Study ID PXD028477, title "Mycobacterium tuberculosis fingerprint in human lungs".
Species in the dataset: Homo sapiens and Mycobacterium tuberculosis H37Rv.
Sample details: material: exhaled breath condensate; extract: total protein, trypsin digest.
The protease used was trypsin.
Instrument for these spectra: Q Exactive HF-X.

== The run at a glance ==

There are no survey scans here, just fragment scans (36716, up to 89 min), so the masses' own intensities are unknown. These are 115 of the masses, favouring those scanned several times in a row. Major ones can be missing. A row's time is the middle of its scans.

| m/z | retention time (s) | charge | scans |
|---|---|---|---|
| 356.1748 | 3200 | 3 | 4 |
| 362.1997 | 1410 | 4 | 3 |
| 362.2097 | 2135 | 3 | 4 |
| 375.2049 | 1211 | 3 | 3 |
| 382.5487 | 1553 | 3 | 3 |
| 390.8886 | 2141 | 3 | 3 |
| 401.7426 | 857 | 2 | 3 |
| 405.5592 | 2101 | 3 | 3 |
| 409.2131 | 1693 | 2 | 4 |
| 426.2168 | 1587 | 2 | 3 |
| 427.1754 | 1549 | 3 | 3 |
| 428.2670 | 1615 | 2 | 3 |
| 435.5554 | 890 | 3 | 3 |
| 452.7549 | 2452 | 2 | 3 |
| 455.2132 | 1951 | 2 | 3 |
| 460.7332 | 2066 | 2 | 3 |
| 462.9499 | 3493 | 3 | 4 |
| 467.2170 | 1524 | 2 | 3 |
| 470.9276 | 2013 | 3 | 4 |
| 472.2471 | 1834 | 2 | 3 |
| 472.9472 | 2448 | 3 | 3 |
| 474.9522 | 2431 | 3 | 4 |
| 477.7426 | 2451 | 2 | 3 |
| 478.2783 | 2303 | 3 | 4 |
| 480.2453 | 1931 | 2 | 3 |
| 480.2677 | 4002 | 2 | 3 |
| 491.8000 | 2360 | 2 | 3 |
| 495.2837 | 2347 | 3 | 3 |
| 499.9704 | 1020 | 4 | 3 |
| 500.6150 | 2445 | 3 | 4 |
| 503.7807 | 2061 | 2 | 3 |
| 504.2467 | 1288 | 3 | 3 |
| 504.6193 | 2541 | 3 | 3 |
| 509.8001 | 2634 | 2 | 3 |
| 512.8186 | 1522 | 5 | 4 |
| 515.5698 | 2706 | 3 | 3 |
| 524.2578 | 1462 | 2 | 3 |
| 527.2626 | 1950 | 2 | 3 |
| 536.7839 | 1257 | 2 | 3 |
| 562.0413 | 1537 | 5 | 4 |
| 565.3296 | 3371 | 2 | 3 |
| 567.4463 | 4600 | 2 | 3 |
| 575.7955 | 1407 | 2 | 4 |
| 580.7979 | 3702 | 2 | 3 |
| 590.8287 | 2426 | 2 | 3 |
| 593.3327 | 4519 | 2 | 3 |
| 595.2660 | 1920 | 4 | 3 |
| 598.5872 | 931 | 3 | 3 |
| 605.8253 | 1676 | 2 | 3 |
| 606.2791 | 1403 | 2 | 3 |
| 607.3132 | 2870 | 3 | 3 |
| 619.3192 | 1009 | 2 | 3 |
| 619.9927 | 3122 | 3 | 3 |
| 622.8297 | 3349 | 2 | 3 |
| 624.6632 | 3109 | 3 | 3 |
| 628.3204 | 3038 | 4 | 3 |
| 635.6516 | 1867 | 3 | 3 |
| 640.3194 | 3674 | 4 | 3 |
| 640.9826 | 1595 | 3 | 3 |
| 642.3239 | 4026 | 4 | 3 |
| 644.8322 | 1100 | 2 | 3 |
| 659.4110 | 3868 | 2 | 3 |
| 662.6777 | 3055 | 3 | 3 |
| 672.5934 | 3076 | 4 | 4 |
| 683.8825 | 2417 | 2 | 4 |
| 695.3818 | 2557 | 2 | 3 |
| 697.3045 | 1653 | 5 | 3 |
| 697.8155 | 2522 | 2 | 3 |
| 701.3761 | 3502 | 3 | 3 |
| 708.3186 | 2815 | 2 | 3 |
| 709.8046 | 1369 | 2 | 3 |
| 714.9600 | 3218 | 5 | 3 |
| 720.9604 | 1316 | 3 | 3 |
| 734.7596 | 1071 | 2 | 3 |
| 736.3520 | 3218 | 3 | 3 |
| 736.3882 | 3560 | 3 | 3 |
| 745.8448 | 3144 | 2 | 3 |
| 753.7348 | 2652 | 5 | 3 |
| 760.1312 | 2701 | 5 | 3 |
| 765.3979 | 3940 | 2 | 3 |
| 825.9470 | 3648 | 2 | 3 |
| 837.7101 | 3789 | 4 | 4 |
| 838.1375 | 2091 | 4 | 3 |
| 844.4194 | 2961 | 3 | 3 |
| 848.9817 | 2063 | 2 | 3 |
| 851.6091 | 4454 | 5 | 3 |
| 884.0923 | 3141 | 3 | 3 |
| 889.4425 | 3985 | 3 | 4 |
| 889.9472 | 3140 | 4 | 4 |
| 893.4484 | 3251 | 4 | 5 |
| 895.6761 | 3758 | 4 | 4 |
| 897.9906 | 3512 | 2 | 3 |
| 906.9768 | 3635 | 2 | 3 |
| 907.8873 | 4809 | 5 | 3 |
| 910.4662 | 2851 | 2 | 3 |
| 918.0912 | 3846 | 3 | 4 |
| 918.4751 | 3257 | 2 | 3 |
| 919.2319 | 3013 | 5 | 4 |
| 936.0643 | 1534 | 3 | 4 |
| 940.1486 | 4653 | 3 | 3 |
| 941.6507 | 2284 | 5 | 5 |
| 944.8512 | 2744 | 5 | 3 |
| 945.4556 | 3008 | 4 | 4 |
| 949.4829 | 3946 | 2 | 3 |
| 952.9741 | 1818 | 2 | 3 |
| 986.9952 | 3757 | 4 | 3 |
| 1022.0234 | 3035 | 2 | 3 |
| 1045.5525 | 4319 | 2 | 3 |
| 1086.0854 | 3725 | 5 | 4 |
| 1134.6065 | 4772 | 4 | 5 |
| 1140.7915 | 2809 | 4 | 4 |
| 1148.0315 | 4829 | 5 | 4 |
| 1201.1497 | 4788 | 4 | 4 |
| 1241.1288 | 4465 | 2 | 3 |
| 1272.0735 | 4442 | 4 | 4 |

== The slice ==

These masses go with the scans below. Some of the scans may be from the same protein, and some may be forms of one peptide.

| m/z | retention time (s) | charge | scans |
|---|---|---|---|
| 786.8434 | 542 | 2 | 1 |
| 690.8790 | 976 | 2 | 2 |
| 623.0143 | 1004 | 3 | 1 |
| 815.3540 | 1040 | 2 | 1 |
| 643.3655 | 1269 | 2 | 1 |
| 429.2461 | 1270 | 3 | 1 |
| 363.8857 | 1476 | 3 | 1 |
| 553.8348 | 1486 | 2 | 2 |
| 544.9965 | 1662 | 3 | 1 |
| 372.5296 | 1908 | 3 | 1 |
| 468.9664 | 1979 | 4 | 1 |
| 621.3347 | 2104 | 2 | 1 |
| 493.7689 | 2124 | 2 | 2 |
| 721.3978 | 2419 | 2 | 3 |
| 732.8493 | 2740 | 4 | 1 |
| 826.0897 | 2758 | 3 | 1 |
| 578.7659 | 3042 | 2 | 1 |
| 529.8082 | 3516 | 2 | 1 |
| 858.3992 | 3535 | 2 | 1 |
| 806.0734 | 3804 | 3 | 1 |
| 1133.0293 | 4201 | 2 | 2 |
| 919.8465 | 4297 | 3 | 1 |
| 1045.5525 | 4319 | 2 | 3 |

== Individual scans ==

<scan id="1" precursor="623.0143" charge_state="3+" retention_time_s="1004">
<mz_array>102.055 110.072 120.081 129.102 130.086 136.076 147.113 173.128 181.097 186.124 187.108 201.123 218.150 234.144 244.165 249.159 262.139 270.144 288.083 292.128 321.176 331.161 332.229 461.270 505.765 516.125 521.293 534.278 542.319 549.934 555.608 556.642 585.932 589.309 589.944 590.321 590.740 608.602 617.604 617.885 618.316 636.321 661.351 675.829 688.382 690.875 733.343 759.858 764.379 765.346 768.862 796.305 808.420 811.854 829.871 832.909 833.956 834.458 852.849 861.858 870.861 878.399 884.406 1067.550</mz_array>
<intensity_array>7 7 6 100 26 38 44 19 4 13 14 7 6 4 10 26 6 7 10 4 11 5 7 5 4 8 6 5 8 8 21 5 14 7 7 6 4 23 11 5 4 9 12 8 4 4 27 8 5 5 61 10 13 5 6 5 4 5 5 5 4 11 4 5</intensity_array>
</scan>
Match: TVTK[Carbamidomethyl]TVIGPDGHKEVTK
Reliability: 35%
Alternative assignments: -
From: Fibrinogen alpha chain (FGA, P02671), if the peptide is right
Labelled peaks: y1 (147.113); y9++ (505.765); y10 (1067.550); y10++ (534.278); y13++ (690.875); y15++ (833.956); b2 (201.123); y1-H2O (129.102); y1-NH3 (130.086); a2 (173.128); imm E (102.055); imm H (110.072); y15++ M+1 (834.458)

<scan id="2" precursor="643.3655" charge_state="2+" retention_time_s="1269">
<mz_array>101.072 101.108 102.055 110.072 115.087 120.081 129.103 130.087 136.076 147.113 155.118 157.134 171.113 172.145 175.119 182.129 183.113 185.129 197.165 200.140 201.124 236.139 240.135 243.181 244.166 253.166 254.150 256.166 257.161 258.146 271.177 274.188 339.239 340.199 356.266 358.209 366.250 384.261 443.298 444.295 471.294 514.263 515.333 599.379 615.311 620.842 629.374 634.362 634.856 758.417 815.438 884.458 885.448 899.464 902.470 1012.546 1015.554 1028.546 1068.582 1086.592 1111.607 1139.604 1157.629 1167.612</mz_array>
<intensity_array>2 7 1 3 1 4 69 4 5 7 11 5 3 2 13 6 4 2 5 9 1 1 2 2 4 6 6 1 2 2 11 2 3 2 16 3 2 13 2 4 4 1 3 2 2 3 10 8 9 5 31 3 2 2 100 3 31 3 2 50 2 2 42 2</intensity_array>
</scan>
Match: KAAISGENAGLVR
Reliability: 99%
Alternative assignments: -
From: Inter-alpha-trypsin inhibitor heavy chain H1 (ITIH1, P19827)
Labelled peaks: y1 (175.119); y2 (274.188); y4 (444.295); y5 (515.333); y6 (629.374); y7 (758.417); y8 (815.438); y9 (902.470); y10 (1015.554); y11 (1086.592); y12 (1157.629); b2 (200.140); b3 (271.177); b4 (384.261); b5 (471.294); b10 (899.464); b11 (1012.546); b12 (1111.607); y2-NH3 (257.161); y9-H2O (884.458); y9-NH3 (885.448); y11-H2O (1068.582); b2-H2O (182.129); b2-NH3 (183.113); b3-H2O (253.166); b3-NH3 (254.150); b4-H2O (366.250); a1 (101.108); a2 (172.145); a3 (243.181); a4 (356.266); a5 (443.298); parent-H2O++ (634.362); parent-NH3++ (634.856); int. AI-CO (157.134); int. GL (171.113); int. AI (185.129); int. IS (201.124); int. ISG-H2O (240.135); int. AAI (256.166); int. ISG (258.146); imm E (102.055)

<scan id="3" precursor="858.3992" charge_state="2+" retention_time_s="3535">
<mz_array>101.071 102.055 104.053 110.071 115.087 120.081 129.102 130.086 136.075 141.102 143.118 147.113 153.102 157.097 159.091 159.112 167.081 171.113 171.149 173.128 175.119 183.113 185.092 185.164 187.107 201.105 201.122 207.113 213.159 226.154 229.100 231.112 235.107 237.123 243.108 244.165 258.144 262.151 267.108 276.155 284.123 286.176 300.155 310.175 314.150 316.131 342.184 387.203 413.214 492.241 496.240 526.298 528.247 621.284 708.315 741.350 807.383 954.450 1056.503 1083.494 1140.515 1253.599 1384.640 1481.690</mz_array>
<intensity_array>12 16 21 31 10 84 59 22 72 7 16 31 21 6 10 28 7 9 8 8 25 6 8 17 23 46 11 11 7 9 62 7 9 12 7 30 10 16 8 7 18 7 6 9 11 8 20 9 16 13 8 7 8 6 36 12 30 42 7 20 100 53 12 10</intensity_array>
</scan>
Match: FSPMLGEFVSETESR
Reliability: 99%
Alternative assignments: -
From: Fibrinogen alpha chain (FGA, P02671)
Labelled peaks: y1 (175.119); y2 (262.151); y4 (492.241); y5 (621.284); y6 (708.315); y7 (807.383); y8 (954.450); y9 (1083.494); y10 (1140.515); y11 (1253.599); y12 (1384.640); y13 (1481.690); y13++ (741.350); b2 (235.107); b3-H2O (314.150); a2 (207.113); int. LGE (300.155); int. SPM (316.131); int. PML (342.184); int. PMLGE (528.247); imm E (102.055); imm M (104.053); imm F (120.081)

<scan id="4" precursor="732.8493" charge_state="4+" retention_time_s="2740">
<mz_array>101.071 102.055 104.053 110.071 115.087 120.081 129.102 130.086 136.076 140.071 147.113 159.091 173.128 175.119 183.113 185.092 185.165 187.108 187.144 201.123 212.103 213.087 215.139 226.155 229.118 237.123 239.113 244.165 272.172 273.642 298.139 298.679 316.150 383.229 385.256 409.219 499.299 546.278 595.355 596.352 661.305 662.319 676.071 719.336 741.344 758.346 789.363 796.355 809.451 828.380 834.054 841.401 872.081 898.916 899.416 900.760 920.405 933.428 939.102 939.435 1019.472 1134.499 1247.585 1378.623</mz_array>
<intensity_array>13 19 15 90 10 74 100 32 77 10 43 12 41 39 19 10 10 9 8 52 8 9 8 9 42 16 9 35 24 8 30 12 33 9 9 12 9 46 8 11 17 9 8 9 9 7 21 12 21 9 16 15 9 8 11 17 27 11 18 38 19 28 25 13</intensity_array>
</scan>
Match: IDSLLENDRQQTHMLDVMQDHFSR
Reliability: 99%
Alternative assignments: -
From: Clusterin (CLU, P10909)
Labelled peaks: y1 (175.119); y3 (409.219); y4 (546.278); y4++ (273.642); y5 (661.305); y6 (789.363); y7 (920.405); y8 (1019.472); y9 (1134.499); y10 (1247.585); y11 (1378.623); y12++ (758.346); y19+++ (796.355); y20+++ (834.054); y22+++ (900.760); y23+++ (939.102); b2 (229.118); b3 (316.150); b14++ (841.401); b3-H2O (298.139); a2 (201.123); int. TH (239.113); imm Q (101.071); imm E (102.055); imm M (104.053); imm H (110.071); imm F (120.081); y23+++ M+1 (939.435)

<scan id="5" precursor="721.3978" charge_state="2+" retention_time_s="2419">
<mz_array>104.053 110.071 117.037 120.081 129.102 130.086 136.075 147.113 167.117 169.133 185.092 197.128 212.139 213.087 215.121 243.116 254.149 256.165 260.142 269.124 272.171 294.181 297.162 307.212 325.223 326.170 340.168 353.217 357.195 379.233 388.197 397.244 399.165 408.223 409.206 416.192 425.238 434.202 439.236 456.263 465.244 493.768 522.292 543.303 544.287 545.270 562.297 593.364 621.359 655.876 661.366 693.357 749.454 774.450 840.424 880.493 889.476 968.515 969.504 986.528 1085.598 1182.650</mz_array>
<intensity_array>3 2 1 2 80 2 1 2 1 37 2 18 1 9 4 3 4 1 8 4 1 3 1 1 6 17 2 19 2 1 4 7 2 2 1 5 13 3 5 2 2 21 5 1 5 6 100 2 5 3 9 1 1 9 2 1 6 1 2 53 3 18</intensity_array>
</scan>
Match: MKPVPDLVPGNFK
Reliability: 99%
Alternative assignments: -
From: Fibrinogen alpha chain (FGA, P02671)
Labelled peaks: y1 (147.113); y2 (294.181); y3 (408.223); y4 (465.244); y5 (562.297); y6 (661.366); y7 (774.450); y8 (889.476); y9 (986.528); y9++ (493.768); y10 (1085.598); y10++ (543.303); y11 (1182.650); y12++ (655.876); b2 (260.142); b3 (357.195); b4 (456.263); b8 (880.493); y1-H2O (129.102); y1-NH3 (130.086); y5-NH3 (545.270); y9-H2O (968.515); y9-NH3 (969.504); b2-NH3 (243.116); b3-NH3 (340.168); b4-NH3 (439.236); int. PV-CO (169.133); int. PD-CO (185.092); int. PV (197.128); int. PD (213.087); int. VPG (254.149); int. PGN (269.124); int. KPV (325.223); int. PDL (326.170); int. PVPD (409.206); int. PGNF (416.192); int. VPDL (425.238); int. PVPDL (522.292); int. PVPDLV (621.359); imm M (104.053); imm F (120.081)

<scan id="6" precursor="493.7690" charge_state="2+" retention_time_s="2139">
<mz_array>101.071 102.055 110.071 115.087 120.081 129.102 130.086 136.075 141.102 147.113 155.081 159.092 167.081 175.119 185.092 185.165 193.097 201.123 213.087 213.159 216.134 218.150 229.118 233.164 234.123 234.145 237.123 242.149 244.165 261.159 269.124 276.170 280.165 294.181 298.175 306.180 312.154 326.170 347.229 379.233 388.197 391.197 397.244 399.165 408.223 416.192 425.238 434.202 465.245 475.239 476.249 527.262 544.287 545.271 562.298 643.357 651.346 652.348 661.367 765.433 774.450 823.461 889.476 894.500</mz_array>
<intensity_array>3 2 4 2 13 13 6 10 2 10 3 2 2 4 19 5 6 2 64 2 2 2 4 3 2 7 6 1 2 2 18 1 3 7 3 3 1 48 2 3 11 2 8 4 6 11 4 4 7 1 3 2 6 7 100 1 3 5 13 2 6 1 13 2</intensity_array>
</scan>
Compared with scan 5, the neutral mass is about 455.26 Da lighter. Shared peaks include scan 5's y1, y2, y3, y4, y5, y6, y7 and y8. Shifted by that mass: scan 5's b8 to 425.238 (b4 here).
Match: PDLVPGNFK
Reliability: 99%
Alternative assignments: -
From: Fibrinogen alpha chain (FGA, P02671)
Labelled peaks: y1 (147.113); y2 (294.181); y3 (408.223); y4 (465.245); y5 (562.298); y6 (661.367); y7 (774.450); y8 (889.476); b2 (213.087); b3 (326.170); b4 (425.238); y1-H2O (129.102); y1-NH3 (130.086); y2-H2O (276.170); y3-NH3 (391.197); y5-NH3 (545.271); a2 (185.092); a3 (298.175); a4 (397.244); int. PG (155.081); int. LV-CO (185.165); int. DL-CO (201.123); int. LV (213.159); int. DL (229.118); int. PGN (269.124); int. PGNF (416.192); imm F (120.081)

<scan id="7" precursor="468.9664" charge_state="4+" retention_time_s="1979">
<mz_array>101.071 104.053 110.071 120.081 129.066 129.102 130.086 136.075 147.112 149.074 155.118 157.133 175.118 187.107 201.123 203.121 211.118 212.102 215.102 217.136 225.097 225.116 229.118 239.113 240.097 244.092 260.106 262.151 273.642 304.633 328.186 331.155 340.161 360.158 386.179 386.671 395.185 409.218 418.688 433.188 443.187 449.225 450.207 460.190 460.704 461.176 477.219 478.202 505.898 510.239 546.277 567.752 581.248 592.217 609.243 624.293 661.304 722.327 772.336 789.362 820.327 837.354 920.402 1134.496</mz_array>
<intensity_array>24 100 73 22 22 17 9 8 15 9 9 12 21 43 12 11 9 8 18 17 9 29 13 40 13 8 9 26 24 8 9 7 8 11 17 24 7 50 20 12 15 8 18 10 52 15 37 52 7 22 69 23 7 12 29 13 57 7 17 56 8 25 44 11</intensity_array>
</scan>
Compared with scan 4, the neutral mass is about 1055.53 Da lighter. Recurring here: that scan's y1, y3, y4, y4++, y5, y6, y7 and y9.
Match: QQTHMLDVMQDHFSR
Reliability: 99%
Alternative assignments: -
From: Clusterin (CLU, P10909)
Labelled peaks: y1 (175.118); y2 (262.151); y3 (409.218); y4 (546.277); y4++ (273.642); y5 (661.304); y5++ (331.155); y6 (789.362); y6++ (395.185); y7 (920.402); y7++ (460.704); y8++ (510.239); y9 (1134.496); y9++ (567.752); y10++ (624.293); y12+++ (505.898); y6-NH3 (772.336); y6-H2O++ (386.179); y6-NH3++ (386.671); b2-H2O (239.113); b2-NH3 (240.097); b3-H2O (340.161); b4-H2O (477.219); b4-NH3 (478.202); b5-NH3 (609.243); b5-H2O++ (304.633); b6-NH3 (722.327); b7-NH3 (837.354); b7-H2O++ (418.688); a1 (101.071); int. DV-CO (187.107); int. LD-CO (201.123); int. DV (215.102); int. LD (229.118); int. QD (244.092); int. MQ (260.106); int. LDV (328.186); int. MLD (360.158); imm M (104.053); imm H (110.071); imm F (120.081)

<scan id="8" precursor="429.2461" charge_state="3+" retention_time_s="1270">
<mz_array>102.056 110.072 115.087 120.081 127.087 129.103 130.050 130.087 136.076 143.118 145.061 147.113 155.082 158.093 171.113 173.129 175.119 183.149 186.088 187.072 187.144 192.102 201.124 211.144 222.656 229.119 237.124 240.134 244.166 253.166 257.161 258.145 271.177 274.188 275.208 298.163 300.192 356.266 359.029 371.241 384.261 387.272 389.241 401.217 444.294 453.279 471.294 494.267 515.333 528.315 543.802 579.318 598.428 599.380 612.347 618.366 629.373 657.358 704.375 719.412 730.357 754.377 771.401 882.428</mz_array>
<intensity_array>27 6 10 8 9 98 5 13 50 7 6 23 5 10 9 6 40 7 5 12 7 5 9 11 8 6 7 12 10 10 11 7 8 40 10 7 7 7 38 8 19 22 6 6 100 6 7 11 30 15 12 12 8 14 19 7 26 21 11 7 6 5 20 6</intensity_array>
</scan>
The same neutral mass as scan 2, in a different charge state and at about the same time. The peaks in common include scan 2's b3, b4, b5, y1, y2, y4, y5 and y6.
Match: KAAISGENAGLVR
Reliability: 99%
Alternative assignments: -
From: Inter-alpha-trypsin inhibitor heavy chain H1 (ITIH1, P19827)
Labelled peaks: y1 (175.119); y2 (274.188); y3 (387.272); y4 (444.294); y5 (515.333); y6 (629.373); y11++ (543.802); y12++ (579.318); b3 (271.177); b4 (384.261); b5 (471.294); b6 (528.315); b7 (657.358); b8 (771.401); y1-NH3 (158.093); y2-NH3 (257.161); y6-NH3 (612.347); b3-H2O (253.166); b3-H2O++ (127.087); b5-H2O (453.279); b8-NH3 (754.377); b10-NH3 (882.428); a4 (356.266); int. GL-CO (143.118); int. SG (145.061); int. GL (171.113); int. IS-CO (173.129); int. NA (186.088); int. GE (187.072); int. IS (201.124); int. ISG-H2O (240.134); int. ISG (258.145); imm E (102.056)

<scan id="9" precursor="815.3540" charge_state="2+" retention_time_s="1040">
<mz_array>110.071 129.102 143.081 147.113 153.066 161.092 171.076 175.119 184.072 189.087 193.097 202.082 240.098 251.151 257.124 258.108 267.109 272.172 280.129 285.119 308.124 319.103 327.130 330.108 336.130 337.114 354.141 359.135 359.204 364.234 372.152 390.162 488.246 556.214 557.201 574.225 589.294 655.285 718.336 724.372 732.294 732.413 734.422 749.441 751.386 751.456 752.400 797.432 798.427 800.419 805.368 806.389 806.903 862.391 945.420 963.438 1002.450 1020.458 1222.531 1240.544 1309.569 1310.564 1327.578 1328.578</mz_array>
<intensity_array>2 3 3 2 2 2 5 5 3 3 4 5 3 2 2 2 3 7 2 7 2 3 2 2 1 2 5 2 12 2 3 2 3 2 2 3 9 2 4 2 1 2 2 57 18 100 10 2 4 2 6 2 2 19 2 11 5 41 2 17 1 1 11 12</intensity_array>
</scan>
Match: no confident match

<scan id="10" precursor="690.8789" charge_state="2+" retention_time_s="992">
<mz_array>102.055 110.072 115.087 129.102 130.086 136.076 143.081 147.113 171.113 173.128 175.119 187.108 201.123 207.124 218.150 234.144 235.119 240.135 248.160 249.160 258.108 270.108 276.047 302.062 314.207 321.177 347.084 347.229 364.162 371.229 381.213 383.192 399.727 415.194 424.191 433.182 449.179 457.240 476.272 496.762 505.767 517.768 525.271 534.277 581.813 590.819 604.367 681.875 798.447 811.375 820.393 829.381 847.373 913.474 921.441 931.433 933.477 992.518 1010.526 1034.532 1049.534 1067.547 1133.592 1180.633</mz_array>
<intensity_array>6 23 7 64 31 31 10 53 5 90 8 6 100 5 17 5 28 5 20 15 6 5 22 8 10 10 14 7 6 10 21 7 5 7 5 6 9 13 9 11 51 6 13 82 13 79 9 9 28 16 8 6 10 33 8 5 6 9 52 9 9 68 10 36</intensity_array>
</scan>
Match: TVIGPDGHKEVTK
Reliability: 99%
Alternative assignments: -
From: Fibrinogen alpha chain (FGA, P02671)
Labelled peaks: y1 (147.113); y2 (248.160); y3 (347.229); y4 (476.272); y5 (604.367); y7 (798.447); y7++ (399.727); y8 (913.474); y8++ (457.240); y9 (1010.526); y9++ (505.767); y10 (1067.547); y10++ (534.277); y11 (1180.633); y11++ (590.819); b2 (201.123); b3 (314.207); b4 (371.229); b10 (1034.532); b10++ (517.768); b11 (1133.592); y1-H2O (129.102); y1-NH3 (130.086); y9-H2O (992.518); y9-H2O++ (496.762); y10-H2O (1049.534); y10-H2O++ (525.271); y11-H2O++ (581.813); a2 (173.128); parent-H2O++ (681.875); int. IG (171.113); int. GPD (270.108); int. IGPD (383.192); imm E (102.055); imm H (110.072)

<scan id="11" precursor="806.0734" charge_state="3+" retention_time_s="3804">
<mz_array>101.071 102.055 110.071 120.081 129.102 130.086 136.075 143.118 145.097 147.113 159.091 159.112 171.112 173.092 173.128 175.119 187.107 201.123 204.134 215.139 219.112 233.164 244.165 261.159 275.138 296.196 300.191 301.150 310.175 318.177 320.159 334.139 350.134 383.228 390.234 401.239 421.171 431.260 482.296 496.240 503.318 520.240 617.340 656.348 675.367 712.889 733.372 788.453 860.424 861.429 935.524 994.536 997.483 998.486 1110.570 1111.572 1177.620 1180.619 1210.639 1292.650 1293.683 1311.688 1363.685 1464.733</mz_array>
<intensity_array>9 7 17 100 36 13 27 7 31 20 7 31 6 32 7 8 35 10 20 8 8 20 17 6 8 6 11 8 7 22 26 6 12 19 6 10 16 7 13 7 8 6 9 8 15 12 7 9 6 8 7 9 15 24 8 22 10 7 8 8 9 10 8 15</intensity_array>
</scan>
Match: TAFISDFAVTADGNAFIGDIKDK
Reliability: 99%
Alternative assignments: -
From: Inter-alpha-trypsin inhibitor heavy chain H1 (ITIH1, P19827)
Labelled peaks: y1 (147.113); y3 (390.234); y4 (503.318); y6 (675.367); y7 (788.453); y8 (935.524); y11 (1177.620); y12 (1292.650); y13 (1363.685); y14 (1464.733); b2 (173.092); b3 (320.159); y1-H2O (129.102); y1-NH3 (130.086); y3-NH3++ (187.107); a2 (145.097); int. DFA (334.139); int. SDF (350.134); int. SDFA (421.171); imm F (120.081)

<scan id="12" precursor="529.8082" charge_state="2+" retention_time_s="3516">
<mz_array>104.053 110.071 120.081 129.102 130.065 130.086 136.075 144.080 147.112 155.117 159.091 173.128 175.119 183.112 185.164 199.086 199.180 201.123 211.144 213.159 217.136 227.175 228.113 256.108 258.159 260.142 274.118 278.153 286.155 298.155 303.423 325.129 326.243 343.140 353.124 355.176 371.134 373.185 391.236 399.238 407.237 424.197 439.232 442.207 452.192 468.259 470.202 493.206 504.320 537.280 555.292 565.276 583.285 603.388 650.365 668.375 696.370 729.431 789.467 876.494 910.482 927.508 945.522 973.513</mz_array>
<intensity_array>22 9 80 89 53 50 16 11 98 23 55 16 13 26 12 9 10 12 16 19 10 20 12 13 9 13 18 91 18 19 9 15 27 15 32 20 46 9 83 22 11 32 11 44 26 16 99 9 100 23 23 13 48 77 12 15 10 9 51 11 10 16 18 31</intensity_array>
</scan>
Match: LS[Dehydrated]SWVLLMK
Reliability: 60%
Alternative assignments: LSS[Dehydrated]WVLLMK (25%)
From: Alpha-1-antitrypsin (SERPINA1, P01009)
Labelled peaks for the first candidate: y1 (147.112); y2 (278.153); y3 (391.236); y4 (504.320); y5 (603.388); y6 (789.467); y7 (876.494); y8 (945.522); b2 (183.112); b5 (555.292); b6 (668.375); y1-H2O (129.102); y1-NH3 (130.086); y2-H2O (260.142); y8-H2O (927.508); b5-H2O (537.280); b6-H2O (650.365); a2 (155.117); int. VL-CO (185.164); int. LL-CO (199.180); int. VL (213.159); int. LL (227.175); int. SW-H2O (256.108); int. WV-CO (258.159); int. SW (274.118); int. WV (286.155); int. S[Dehydrated]SW-H2O (325.129); int. VLL (326.243); int. S[Dehydrated]SW (343.140); int. SWV-H2O (355.176); int. SWV (373.185); int. WVL (399.238); int. S[Dehydrated]SWV (442.207); imm M (104.053); imm W (159.091)

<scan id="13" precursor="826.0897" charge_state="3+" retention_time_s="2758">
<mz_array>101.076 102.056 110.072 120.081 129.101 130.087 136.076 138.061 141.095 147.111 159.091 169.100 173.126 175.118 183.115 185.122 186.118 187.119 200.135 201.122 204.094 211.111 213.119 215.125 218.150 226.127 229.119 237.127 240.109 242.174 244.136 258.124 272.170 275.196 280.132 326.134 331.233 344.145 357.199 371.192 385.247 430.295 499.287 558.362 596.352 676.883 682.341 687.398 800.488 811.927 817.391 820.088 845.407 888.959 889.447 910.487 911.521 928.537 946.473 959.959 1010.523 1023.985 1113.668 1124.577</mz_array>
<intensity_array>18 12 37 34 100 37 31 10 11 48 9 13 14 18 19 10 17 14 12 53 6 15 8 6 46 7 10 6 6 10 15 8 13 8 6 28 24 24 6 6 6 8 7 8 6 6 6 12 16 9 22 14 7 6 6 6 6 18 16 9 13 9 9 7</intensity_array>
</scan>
Match: EVDLKDYEDQQK[Carbamidomethyl]QLEQVIAK
Reliability: 90%
Alternative assignments: -
From: Fibrinogen alpha chain (FGA, P02671)
Labelled peaks: y1 (147.111); y2 (218.150); y3 (331.233); y5 (558.362); y6 (687.398); y7 (800.488); y8 (928.537); y9 (1113.668); y14++ (888.959); y15++ (946.473); y16++ (1010.523); y18++ (1124.577); b2 (229.119); b3 (344.145); b15++ (959.959); b16++ (1023.985); y1-H2O (129.101); y1-NH3 (130.087); y8-NH3 (911.521); y11-NH3++ (676.883); b2-H2O (211.111); b3-H2O (326.134); b6-H2O (682.341); b7-H2O (845.407); a1 (102.056); a2 (201.122); parent-H2O+++ (820.088); int. QLE (371.192); imm Y (136.076)

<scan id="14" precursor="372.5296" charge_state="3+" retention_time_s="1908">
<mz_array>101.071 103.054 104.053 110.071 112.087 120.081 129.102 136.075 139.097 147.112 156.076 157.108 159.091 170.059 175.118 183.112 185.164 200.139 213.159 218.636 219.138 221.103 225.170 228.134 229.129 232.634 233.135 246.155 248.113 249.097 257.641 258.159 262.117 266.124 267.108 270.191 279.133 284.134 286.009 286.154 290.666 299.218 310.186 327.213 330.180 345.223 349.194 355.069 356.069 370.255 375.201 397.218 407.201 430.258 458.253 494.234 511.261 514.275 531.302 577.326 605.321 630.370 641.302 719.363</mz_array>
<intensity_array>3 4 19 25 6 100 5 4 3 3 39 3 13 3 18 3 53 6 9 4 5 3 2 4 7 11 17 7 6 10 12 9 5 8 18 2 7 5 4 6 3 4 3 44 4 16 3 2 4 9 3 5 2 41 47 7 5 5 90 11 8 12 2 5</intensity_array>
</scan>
Match: RLGMFNIQH
Reliability: 99%
Alternative assignments: -
From: Alpha-1-antitrypsin (SERPINA1, P01009)
Labelled peaks: y1 (156.076); y2 (284.134); y3 (397.218); y4 (511.261); b2 (270.191); b3 (327.213); b4 (458.253); b5 (605.321); b6 (719.363); y2-H2O (266.124); y2-NH3 (267.108); y4-NH3 (494.234); y5-NH3 (641.302); b3-NH3 (310.186); a3 (299.218); a4 (430.258); a5 (577.326); int. NI-CO (200.139); int. NI (228.134); int. FN (262.117); int. FNI (375.201); imm Q (101.071); imm M (104.053); imm H (110.071); imm R-NH3 (112.087); imm F (120.081)

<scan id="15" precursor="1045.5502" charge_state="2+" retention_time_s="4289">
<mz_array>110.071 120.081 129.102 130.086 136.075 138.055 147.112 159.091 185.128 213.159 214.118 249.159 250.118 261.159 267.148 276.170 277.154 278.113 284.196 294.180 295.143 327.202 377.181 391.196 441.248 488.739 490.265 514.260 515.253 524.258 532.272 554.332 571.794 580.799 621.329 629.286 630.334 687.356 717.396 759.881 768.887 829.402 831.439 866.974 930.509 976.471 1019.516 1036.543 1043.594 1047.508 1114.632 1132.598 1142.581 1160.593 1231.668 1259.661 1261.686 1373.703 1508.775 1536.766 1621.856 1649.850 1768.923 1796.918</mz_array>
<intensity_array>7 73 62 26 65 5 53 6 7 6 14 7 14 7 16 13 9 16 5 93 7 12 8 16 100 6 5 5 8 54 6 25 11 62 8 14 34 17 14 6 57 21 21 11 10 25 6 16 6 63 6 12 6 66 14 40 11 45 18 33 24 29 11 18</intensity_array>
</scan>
Match: ELDRDTVFALVNYIFFK
Reliability: 99%
Alternative assignments: -
From: Alpha-1-antitrypsin (SERPINA1, P01009)
Labelled peaks: y1 (147.112); y2 (294.180); y3 (441.248); y4 (554.332); y5 (717.396); y6 (831.439); y7 (930.509); y8 (1043.594); y9 (1114.632); y10 (1261.686); y14++ (866.974); b4 (514.260); b5 (629.286); b7 (829.402); b8 (976.471); b8++ (488.739); b9 (1047.508); b9++ (524.258); b10 (1160.593); b10++ (580.799); b11 (1259.661); b11++ (630.334); b12 (1373.703); b12++ (687.356); b13 (1536.766); b13++ (768.887); b14 (1649.850); b15 (1796.918); y1-H2O (129.102); y1-NH3 (130.086); y2-H2O (276.170); y2-NH3 (277.154); b9-H2O++ (515.253); b10-H2O (1142.581); b10-H2O++ (571.794); b11-H2O++ (621.329); b13-H2O++ (759.881); a9 (1019.516); a10 (1132.598); a11 (1231.668); a13 (1508.775); a14 (1621.856); a15 (1768.923); parent-H2O++ (1036.543); int. AL (185.128); int. LV (213.159); int. VN (214.118); int. NY-CO (250.118); int. IF (261.159); int. FF-CO (267.148); int. NY (278.113); int. ALV (284.196); int. FF (295.143); int. LVN (327.202); int. VNY (377.181); int. NYI (391.196); int. LVNY (490.265); imm F (120.081); imm Y (136.075)

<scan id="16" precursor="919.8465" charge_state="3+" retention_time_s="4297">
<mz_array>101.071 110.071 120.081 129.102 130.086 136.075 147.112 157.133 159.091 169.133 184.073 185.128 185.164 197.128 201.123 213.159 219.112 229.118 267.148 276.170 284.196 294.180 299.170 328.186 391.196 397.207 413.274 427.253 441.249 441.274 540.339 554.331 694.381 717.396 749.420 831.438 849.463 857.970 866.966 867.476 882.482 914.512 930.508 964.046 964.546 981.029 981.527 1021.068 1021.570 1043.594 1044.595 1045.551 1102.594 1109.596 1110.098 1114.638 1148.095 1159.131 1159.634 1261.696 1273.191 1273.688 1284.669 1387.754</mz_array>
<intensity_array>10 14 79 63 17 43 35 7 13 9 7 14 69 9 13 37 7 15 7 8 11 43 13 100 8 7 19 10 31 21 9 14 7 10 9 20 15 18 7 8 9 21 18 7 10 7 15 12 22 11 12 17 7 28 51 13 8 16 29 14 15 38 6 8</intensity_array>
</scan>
Relative to scan 15, the neutral mass is about 667.43 Da heavier. Shared peaks include that scan's y4, y5, y6, y7, y8, y9, y10 and y14++. Moved by the same mass, divided by the ion's charge: scan 15's b9++ to 857.970 (b15++ here), b10++ to 914.512 (b16++ here), b11++ to 964.046 (b17++ here), b12++ to 1021.068 (b18++ here), b13++ to 1102.594 (b19++ here).
Match: IVDLVKELDRDTVFALVNYIFFK
Reliability: 99%
Alternative assignments: -
From: Alpha-1-antitrypsin (SERPINA1, P01009)
Labelled peaks: y1 (147.112); y2 (294.180); y3 (441.249); y4 (554.331); y5 (717.396); y6 (831.438); y7 (930.508); y8 (1043.594); y9 (1114.638); y10 (1261.696); y14++ (866.966); y16++ (981.029); y17++ (1045.551); y18++ (1109.596); y21++ (1273.191); b2 (213.159); b3 (328.186); b4 (441.274); b5 (540.339); b15++ (857.970); b16++ (914.512); b17++ (964.046); b18++ (1021.068); b19++ (1102.594); b20++ (1159.131); y1-H2O (129.102); y1-NH3 (130.086); y2-H2O (276.170); b15-NH3++ (849.463); a2 (185.164); a4 (413.274); int. AL-CO (157.133); int. AL (185.128); int. TV (201.123); int. FA (219.112); int. DL (229.118); int. ALV (284.196); int. NYI (391.196); int. VDLV (427.253); imm F (120.081); imm Y (136.075); b17++ M+1 (964.546); y16++ M+1 (981.527); b18++ M+1 (1021.570); y8 M+1 (1044.595); y18++ M+1 (1110.098); b20++ M+1 (1159.634); y21++ M+1 (1273.688)

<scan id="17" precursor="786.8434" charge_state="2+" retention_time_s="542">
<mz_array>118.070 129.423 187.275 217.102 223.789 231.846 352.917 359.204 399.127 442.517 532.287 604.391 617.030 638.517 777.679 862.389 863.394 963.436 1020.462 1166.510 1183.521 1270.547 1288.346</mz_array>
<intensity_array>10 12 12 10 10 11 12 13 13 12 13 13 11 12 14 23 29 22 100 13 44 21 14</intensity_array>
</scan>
Match: GGSTSYGTGSETESPR
Reliability: 90%
Alternative assignments: -
From: Fibrinogen alpha chain (FGA, P02671)
Labelled peaks: y3 (359.204); y8 (862.389); y9 (963.436); y10 (1020.462); y11 (1183.521); y12 (1270.547)

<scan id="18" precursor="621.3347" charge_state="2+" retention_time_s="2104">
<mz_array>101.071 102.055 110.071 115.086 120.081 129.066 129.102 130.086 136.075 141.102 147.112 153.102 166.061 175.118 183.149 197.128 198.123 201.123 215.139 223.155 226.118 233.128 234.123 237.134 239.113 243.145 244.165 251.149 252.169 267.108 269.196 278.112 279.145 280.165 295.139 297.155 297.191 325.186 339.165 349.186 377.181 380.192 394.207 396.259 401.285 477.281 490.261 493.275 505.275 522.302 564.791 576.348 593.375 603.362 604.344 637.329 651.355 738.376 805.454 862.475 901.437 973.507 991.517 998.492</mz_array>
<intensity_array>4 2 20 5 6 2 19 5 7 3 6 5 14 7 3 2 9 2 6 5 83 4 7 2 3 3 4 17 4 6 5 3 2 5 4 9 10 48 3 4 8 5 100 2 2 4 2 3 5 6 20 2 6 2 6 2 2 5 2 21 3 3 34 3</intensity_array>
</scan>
Match: IHEGFQELLR
Reliability: 99%
Alternative assignments: -
From: Alpha-1-antitrypsin (SERPINA1, P01009)
Labelled peaks: y1 (175.118); y3 (401.285); y6 (805.454); y7 (862.475); y8 (991.517); y9++ (564.791); b2 (251.149); b3 (380.192); y8-H2O (973.507); a2 (223.155); imm Q (101.071); imm E (102.055); imm H (110.071); imm F (120.081)

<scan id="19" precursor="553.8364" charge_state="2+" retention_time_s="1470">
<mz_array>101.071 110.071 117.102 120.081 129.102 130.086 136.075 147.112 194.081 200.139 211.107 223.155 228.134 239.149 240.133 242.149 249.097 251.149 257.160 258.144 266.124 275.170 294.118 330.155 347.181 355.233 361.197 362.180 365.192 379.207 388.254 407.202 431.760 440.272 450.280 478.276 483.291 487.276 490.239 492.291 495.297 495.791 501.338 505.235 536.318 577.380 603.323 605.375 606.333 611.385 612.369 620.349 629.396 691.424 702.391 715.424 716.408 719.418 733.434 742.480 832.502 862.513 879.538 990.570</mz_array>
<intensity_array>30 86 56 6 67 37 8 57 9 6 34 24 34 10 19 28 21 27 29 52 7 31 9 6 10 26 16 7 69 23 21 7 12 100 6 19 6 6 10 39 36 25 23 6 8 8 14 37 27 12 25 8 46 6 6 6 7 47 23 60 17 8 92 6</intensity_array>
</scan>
Match: VQHIQLLQK
Reliability: 99%
Alternative assignments: -
From: Fibrinogen alpha chain (FGA, P02671)
Labelled peaks: y1 (147.112); y2 (275.170); y3 (388.254); y4 (501.338); y5 (629.396); y6 (742.480); y7 (879.538); y7++ (440.272); b2 (228.134); b3 (365.192); b4 (478.276); b5 (606.333); b6 (719.418); b7 (832.502); y1-H2O (129.102); y1-NH3 (130.086); y2-H2O (257.160); y2-NH3 (258.144); y5-NH3 (612.369); y7-NH3 (862.513); y7-NH3++ (431.760); y8-NH3 (990.570); y8-NH3++ (495.791); b2-NH3 (211.107); b3-H2O (347.181); b6-NH3 (702.391); a2 (200.139); a4 (450.280); a6 (691.424); int. HI-CO (223.155); int. IQ (242.149); int. HI (251.149); int. QH (266.124); int. IQL (355.233); int. QHI (379.207); int. QLLQ (483.291); int. HIQL (492.291); imm Q (101.071); imm H (110.071)

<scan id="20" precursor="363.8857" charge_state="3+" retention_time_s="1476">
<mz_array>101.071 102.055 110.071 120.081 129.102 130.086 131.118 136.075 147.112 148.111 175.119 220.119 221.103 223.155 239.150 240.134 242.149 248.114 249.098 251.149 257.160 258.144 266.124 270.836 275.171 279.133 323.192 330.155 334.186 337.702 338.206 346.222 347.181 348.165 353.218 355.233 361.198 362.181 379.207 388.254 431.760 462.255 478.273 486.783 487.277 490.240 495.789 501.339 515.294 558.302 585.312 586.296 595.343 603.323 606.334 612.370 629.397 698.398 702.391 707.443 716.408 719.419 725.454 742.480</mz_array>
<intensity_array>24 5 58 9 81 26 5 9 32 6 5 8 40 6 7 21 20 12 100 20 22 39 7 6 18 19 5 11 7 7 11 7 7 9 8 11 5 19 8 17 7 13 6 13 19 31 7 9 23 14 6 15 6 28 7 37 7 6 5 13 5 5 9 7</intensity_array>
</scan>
Match: none found

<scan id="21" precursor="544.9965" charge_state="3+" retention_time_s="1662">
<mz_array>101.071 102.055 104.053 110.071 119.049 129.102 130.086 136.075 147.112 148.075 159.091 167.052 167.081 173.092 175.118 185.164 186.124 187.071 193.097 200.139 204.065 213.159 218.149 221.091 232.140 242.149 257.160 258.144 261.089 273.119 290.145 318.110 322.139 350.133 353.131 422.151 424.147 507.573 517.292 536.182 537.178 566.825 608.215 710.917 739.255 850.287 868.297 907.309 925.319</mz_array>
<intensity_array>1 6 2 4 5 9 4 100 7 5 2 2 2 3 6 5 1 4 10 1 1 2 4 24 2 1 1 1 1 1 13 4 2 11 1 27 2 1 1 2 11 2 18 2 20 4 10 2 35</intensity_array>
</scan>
Match: VIEK[Carbamidomethyl]VQHIQLLQK
Reliability: 20%
Alternative assignments: VIEKVQH[Carbamidomethyl]IQLLQK (15%)
From: Fibrinogen alpha chain (FGA, P02671), if the peptide is right
Labelled peaks for the first candidate: y1 (147.112); y11++ (710.917); b2 (213.159); b9++ (566.825); y1-H2O (129.102); y1-NH3 (130.086); y2-H2O (257.160); y2-NH3 (258.144); a2 (185.164); imm Q (101.071); imm E (102.055); imm H (110.071)

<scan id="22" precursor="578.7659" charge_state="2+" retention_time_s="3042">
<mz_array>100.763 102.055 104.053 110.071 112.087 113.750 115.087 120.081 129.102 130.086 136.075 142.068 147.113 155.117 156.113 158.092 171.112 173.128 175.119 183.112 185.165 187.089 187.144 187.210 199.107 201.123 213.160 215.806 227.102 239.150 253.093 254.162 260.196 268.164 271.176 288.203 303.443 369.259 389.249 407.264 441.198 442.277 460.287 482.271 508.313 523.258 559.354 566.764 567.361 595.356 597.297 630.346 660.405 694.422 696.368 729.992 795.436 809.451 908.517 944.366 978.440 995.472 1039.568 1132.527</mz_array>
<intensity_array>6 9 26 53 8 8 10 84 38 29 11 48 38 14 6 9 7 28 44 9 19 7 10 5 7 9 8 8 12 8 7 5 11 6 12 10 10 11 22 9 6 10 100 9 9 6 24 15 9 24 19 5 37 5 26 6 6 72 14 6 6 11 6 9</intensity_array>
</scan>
Match: unidentified

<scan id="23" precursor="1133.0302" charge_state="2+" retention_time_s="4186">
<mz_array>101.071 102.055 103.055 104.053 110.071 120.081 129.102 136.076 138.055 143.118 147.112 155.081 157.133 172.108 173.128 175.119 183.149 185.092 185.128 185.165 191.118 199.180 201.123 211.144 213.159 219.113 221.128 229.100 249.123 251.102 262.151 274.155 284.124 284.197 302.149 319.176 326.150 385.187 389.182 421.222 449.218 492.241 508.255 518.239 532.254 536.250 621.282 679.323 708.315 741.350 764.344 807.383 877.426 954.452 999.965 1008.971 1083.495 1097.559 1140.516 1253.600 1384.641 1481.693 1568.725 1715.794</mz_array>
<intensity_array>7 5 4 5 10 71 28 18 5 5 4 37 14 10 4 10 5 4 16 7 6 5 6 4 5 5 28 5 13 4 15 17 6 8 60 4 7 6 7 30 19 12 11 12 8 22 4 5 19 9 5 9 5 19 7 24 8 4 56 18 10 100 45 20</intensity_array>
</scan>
Compared with scan 3, the neutral mass is about 549.26 Da heavier. Recurring here: that scan's y7, y8, y9, y10, y11, y12, y13 and y13++.
Match: TFPGFFSPMLGEFVSETESR
Reliability: 99%
Alternative assignments: -
From: Fibrinogen alpha chain (FGA, P02671)
Labelled peaks: y1 (175.119); y2 (262.151); y4 (492.241); y5 (621.282); y6 (708.315); y7 (807.383); y8 (954.452); y9 (1083.495); y10 (1140.516); y11 (1253.600); y12 (1384.641); y13 (1481.693); y13++ (741.350); y14 (1568.725); y15 (1715.794); y18++ (1008.971); b2 (249.123); y18-H2O++ (999.965); b4-H2O (385.187); b5-H2O (532.254); b6-H2O (679.323); a2 (221.128); int. PG (155.081); int. SP (185.092); int. PM (229.100); int. FPG (302.149); int. FPGF (449.218); int. PGFFS (536.250); imm E (102.055); imm M (104.053); imm F (120.081)

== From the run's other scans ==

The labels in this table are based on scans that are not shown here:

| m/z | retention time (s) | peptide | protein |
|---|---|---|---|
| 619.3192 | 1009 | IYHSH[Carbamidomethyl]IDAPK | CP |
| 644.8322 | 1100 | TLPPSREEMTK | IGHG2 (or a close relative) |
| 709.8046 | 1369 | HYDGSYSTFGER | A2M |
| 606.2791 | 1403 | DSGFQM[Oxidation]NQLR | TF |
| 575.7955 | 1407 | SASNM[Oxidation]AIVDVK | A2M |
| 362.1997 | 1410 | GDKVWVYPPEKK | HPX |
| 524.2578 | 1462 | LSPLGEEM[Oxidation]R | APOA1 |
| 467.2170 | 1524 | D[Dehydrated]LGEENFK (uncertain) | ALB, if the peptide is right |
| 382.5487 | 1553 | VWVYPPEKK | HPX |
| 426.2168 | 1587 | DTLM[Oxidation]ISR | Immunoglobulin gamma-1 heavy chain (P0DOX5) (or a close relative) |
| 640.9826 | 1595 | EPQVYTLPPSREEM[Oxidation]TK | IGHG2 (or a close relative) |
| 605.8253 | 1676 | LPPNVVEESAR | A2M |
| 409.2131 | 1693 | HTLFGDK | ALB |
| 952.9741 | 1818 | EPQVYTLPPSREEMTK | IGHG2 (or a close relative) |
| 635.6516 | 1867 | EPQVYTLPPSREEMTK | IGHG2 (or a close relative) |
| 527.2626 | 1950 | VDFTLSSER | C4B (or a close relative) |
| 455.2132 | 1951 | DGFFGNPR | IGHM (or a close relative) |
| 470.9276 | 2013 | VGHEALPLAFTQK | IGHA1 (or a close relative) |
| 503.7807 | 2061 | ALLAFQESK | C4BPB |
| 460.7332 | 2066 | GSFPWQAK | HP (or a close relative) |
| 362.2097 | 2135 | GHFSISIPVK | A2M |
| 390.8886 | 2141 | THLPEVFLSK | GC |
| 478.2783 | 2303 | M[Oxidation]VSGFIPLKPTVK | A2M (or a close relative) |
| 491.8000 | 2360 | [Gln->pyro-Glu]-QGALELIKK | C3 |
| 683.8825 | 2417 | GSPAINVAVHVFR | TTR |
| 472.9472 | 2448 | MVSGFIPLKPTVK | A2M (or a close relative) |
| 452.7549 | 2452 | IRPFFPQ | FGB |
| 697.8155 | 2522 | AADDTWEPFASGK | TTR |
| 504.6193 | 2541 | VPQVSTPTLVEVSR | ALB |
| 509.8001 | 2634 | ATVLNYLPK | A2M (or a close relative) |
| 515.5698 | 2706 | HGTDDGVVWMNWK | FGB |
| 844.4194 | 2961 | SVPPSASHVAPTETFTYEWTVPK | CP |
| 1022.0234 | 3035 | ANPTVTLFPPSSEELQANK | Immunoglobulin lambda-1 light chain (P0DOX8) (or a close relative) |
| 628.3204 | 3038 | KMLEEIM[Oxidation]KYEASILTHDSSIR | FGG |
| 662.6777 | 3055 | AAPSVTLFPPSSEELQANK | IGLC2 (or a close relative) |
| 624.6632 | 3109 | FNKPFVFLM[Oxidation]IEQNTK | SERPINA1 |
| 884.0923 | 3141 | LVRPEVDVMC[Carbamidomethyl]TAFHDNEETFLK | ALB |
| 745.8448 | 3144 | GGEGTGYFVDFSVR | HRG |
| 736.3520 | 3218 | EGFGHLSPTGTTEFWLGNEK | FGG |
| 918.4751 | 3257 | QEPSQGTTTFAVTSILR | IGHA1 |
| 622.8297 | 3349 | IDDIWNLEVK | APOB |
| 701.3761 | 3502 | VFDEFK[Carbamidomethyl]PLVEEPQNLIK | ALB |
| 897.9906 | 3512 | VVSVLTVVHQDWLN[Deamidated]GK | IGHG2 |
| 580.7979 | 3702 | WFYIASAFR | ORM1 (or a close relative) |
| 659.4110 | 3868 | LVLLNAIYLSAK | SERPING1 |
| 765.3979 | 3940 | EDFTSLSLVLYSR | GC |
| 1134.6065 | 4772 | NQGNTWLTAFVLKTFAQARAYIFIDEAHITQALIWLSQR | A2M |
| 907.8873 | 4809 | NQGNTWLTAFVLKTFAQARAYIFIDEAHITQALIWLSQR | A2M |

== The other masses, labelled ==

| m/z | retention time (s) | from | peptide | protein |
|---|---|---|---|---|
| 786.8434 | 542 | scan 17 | GGSTSYGTGSETESPR | FGA |
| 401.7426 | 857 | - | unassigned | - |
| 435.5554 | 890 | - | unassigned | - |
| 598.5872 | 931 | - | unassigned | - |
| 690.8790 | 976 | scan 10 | TVIGPDGHKEVTK | FGA |
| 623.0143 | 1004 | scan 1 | TVTK[Carbamidomethyl]TVIGPDGHKEVTK (only a guess) | FGA, if the peptide is right |
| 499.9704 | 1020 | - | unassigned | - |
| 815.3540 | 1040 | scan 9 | unassigned | - |
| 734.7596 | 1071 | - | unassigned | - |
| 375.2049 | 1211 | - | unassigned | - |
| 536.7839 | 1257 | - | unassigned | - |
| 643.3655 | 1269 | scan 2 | KAAISGENAGLVR | ITIH1 |
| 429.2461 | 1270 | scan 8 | KAAISGENAGLVR | ITIH1 |
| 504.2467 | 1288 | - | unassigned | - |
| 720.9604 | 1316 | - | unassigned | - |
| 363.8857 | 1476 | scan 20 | unassigned | - |
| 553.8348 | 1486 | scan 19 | VQHIQLLQK | FGA |
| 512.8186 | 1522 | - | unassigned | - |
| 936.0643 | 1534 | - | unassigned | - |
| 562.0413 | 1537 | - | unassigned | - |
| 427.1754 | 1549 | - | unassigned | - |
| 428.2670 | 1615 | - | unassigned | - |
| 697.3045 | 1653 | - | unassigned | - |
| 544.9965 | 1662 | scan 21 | VIEK[Carbamidomethyl]VQHIQLLQK (only a guess) | FGA, if the peptide is right |
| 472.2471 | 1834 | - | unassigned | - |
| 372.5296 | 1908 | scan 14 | RLGMFNIQH | SERPINA1 |
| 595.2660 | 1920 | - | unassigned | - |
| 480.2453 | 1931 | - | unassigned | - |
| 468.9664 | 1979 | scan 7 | QQTHMLDVMQDHFSR | CLU |
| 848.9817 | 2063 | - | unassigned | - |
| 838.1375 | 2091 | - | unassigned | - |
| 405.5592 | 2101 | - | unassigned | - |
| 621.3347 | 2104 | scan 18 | IHEGFQELLR | SERPINA1 |
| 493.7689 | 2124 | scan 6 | PDLVPGNFK | FGA |
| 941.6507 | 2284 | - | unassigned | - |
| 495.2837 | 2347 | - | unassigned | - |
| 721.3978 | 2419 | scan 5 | MKPVPDLVPGNFK | FGA |
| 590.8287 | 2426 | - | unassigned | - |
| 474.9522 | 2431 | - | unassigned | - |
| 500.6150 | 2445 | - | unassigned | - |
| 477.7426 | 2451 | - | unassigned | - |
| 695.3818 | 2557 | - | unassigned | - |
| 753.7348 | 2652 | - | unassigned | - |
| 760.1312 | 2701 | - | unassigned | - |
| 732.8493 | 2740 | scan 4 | IDSLLENDRQQTHMLDVMQDHFSR | CLU |
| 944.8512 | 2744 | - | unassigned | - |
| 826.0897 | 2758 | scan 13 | EVDLKDYEDQQK[Carbamidomethyl]QLEQVIAK | FGA |
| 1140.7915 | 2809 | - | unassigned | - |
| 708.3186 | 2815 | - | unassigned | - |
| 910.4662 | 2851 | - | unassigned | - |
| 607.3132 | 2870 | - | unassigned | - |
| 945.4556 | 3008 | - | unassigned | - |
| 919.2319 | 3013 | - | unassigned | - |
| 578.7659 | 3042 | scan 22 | unassigned | - |
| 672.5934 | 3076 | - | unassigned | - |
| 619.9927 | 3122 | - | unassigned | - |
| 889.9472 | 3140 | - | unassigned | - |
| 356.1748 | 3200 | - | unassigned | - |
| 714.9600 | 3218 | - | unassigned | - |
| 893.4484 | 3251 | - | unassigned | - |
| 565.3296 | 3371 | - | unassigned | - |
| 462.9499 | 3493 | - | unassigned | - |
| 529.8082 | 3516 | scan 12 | LS[Dehydrated]SWVLLMK (site uncertain) | SERPINA1 |
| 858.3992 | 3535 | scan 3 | FSPMLGEFVSETESR | FGA |
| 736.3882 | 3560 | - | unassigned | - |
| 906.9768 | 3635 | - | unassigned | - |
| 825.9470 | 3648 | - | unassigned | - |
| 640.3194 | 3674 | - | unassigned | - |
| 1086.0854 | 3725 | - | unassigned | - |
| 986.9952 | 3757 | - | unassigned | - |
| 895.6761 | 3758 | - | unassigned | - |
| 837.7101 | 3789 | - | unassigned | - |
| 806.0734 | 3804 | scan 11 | TAFISDFAVTADGNAFIGDIKDK | ITIH1 |
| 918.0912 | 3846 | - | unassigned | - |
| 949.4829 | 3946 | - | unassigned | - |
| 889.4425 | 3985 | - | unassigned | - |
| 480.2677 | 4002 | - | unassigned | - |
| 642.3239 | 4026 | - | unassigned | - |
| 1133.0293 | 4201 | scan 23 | TFPGFFSPMLGEFVSETESR | FGA |
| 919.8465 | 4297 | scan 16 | IVDLVKELDRDTVFALVNYIFFK | SERPINA1 |
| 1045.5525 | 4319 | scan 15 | ELDRDTVFALVNYIFFK | SERPINA1 |
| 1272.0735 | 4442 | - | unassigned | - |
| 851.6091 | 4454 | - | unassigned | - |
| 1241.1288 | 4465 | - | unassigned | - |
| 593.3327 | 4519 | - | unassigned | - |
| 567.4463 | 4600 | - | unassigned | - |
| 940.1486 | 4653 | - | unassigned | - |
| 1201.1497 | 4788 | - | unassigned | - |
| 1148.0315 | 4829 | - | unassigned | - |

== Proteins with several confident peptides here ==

- Scans 2, 8 and 11: 2 peptides of Inter-alpha-trypsin inhibitor heavy chain H1 (ITIH1, P19827). These scans cover residues 94-116 and 125-137 of its 911 residues.
- Scans 3, 5, 6, 10, 13, 17, 19 and 23: 8 peptides of Fibrinogen alpha chain (FGA, P02671). These scans cover residues 149-157, 191-210, 226-238, 272-287, 468-480 and 528-547 of its 866 residues. Scans 1 and 21 may belong here too.
- Scans 4 and 7: 2 peptides of Clusterin (CLU, P10909). These scans cover residues 159-182 of its 449 residues.
- Scans 12, 14, 15, 16 and 18: 5 peptides of Alpha-1-antitrypsin (SERPINA1, P01009). These scans cover residues 116-125, 193-215, 247-255 and 259-267 of its 418 residues.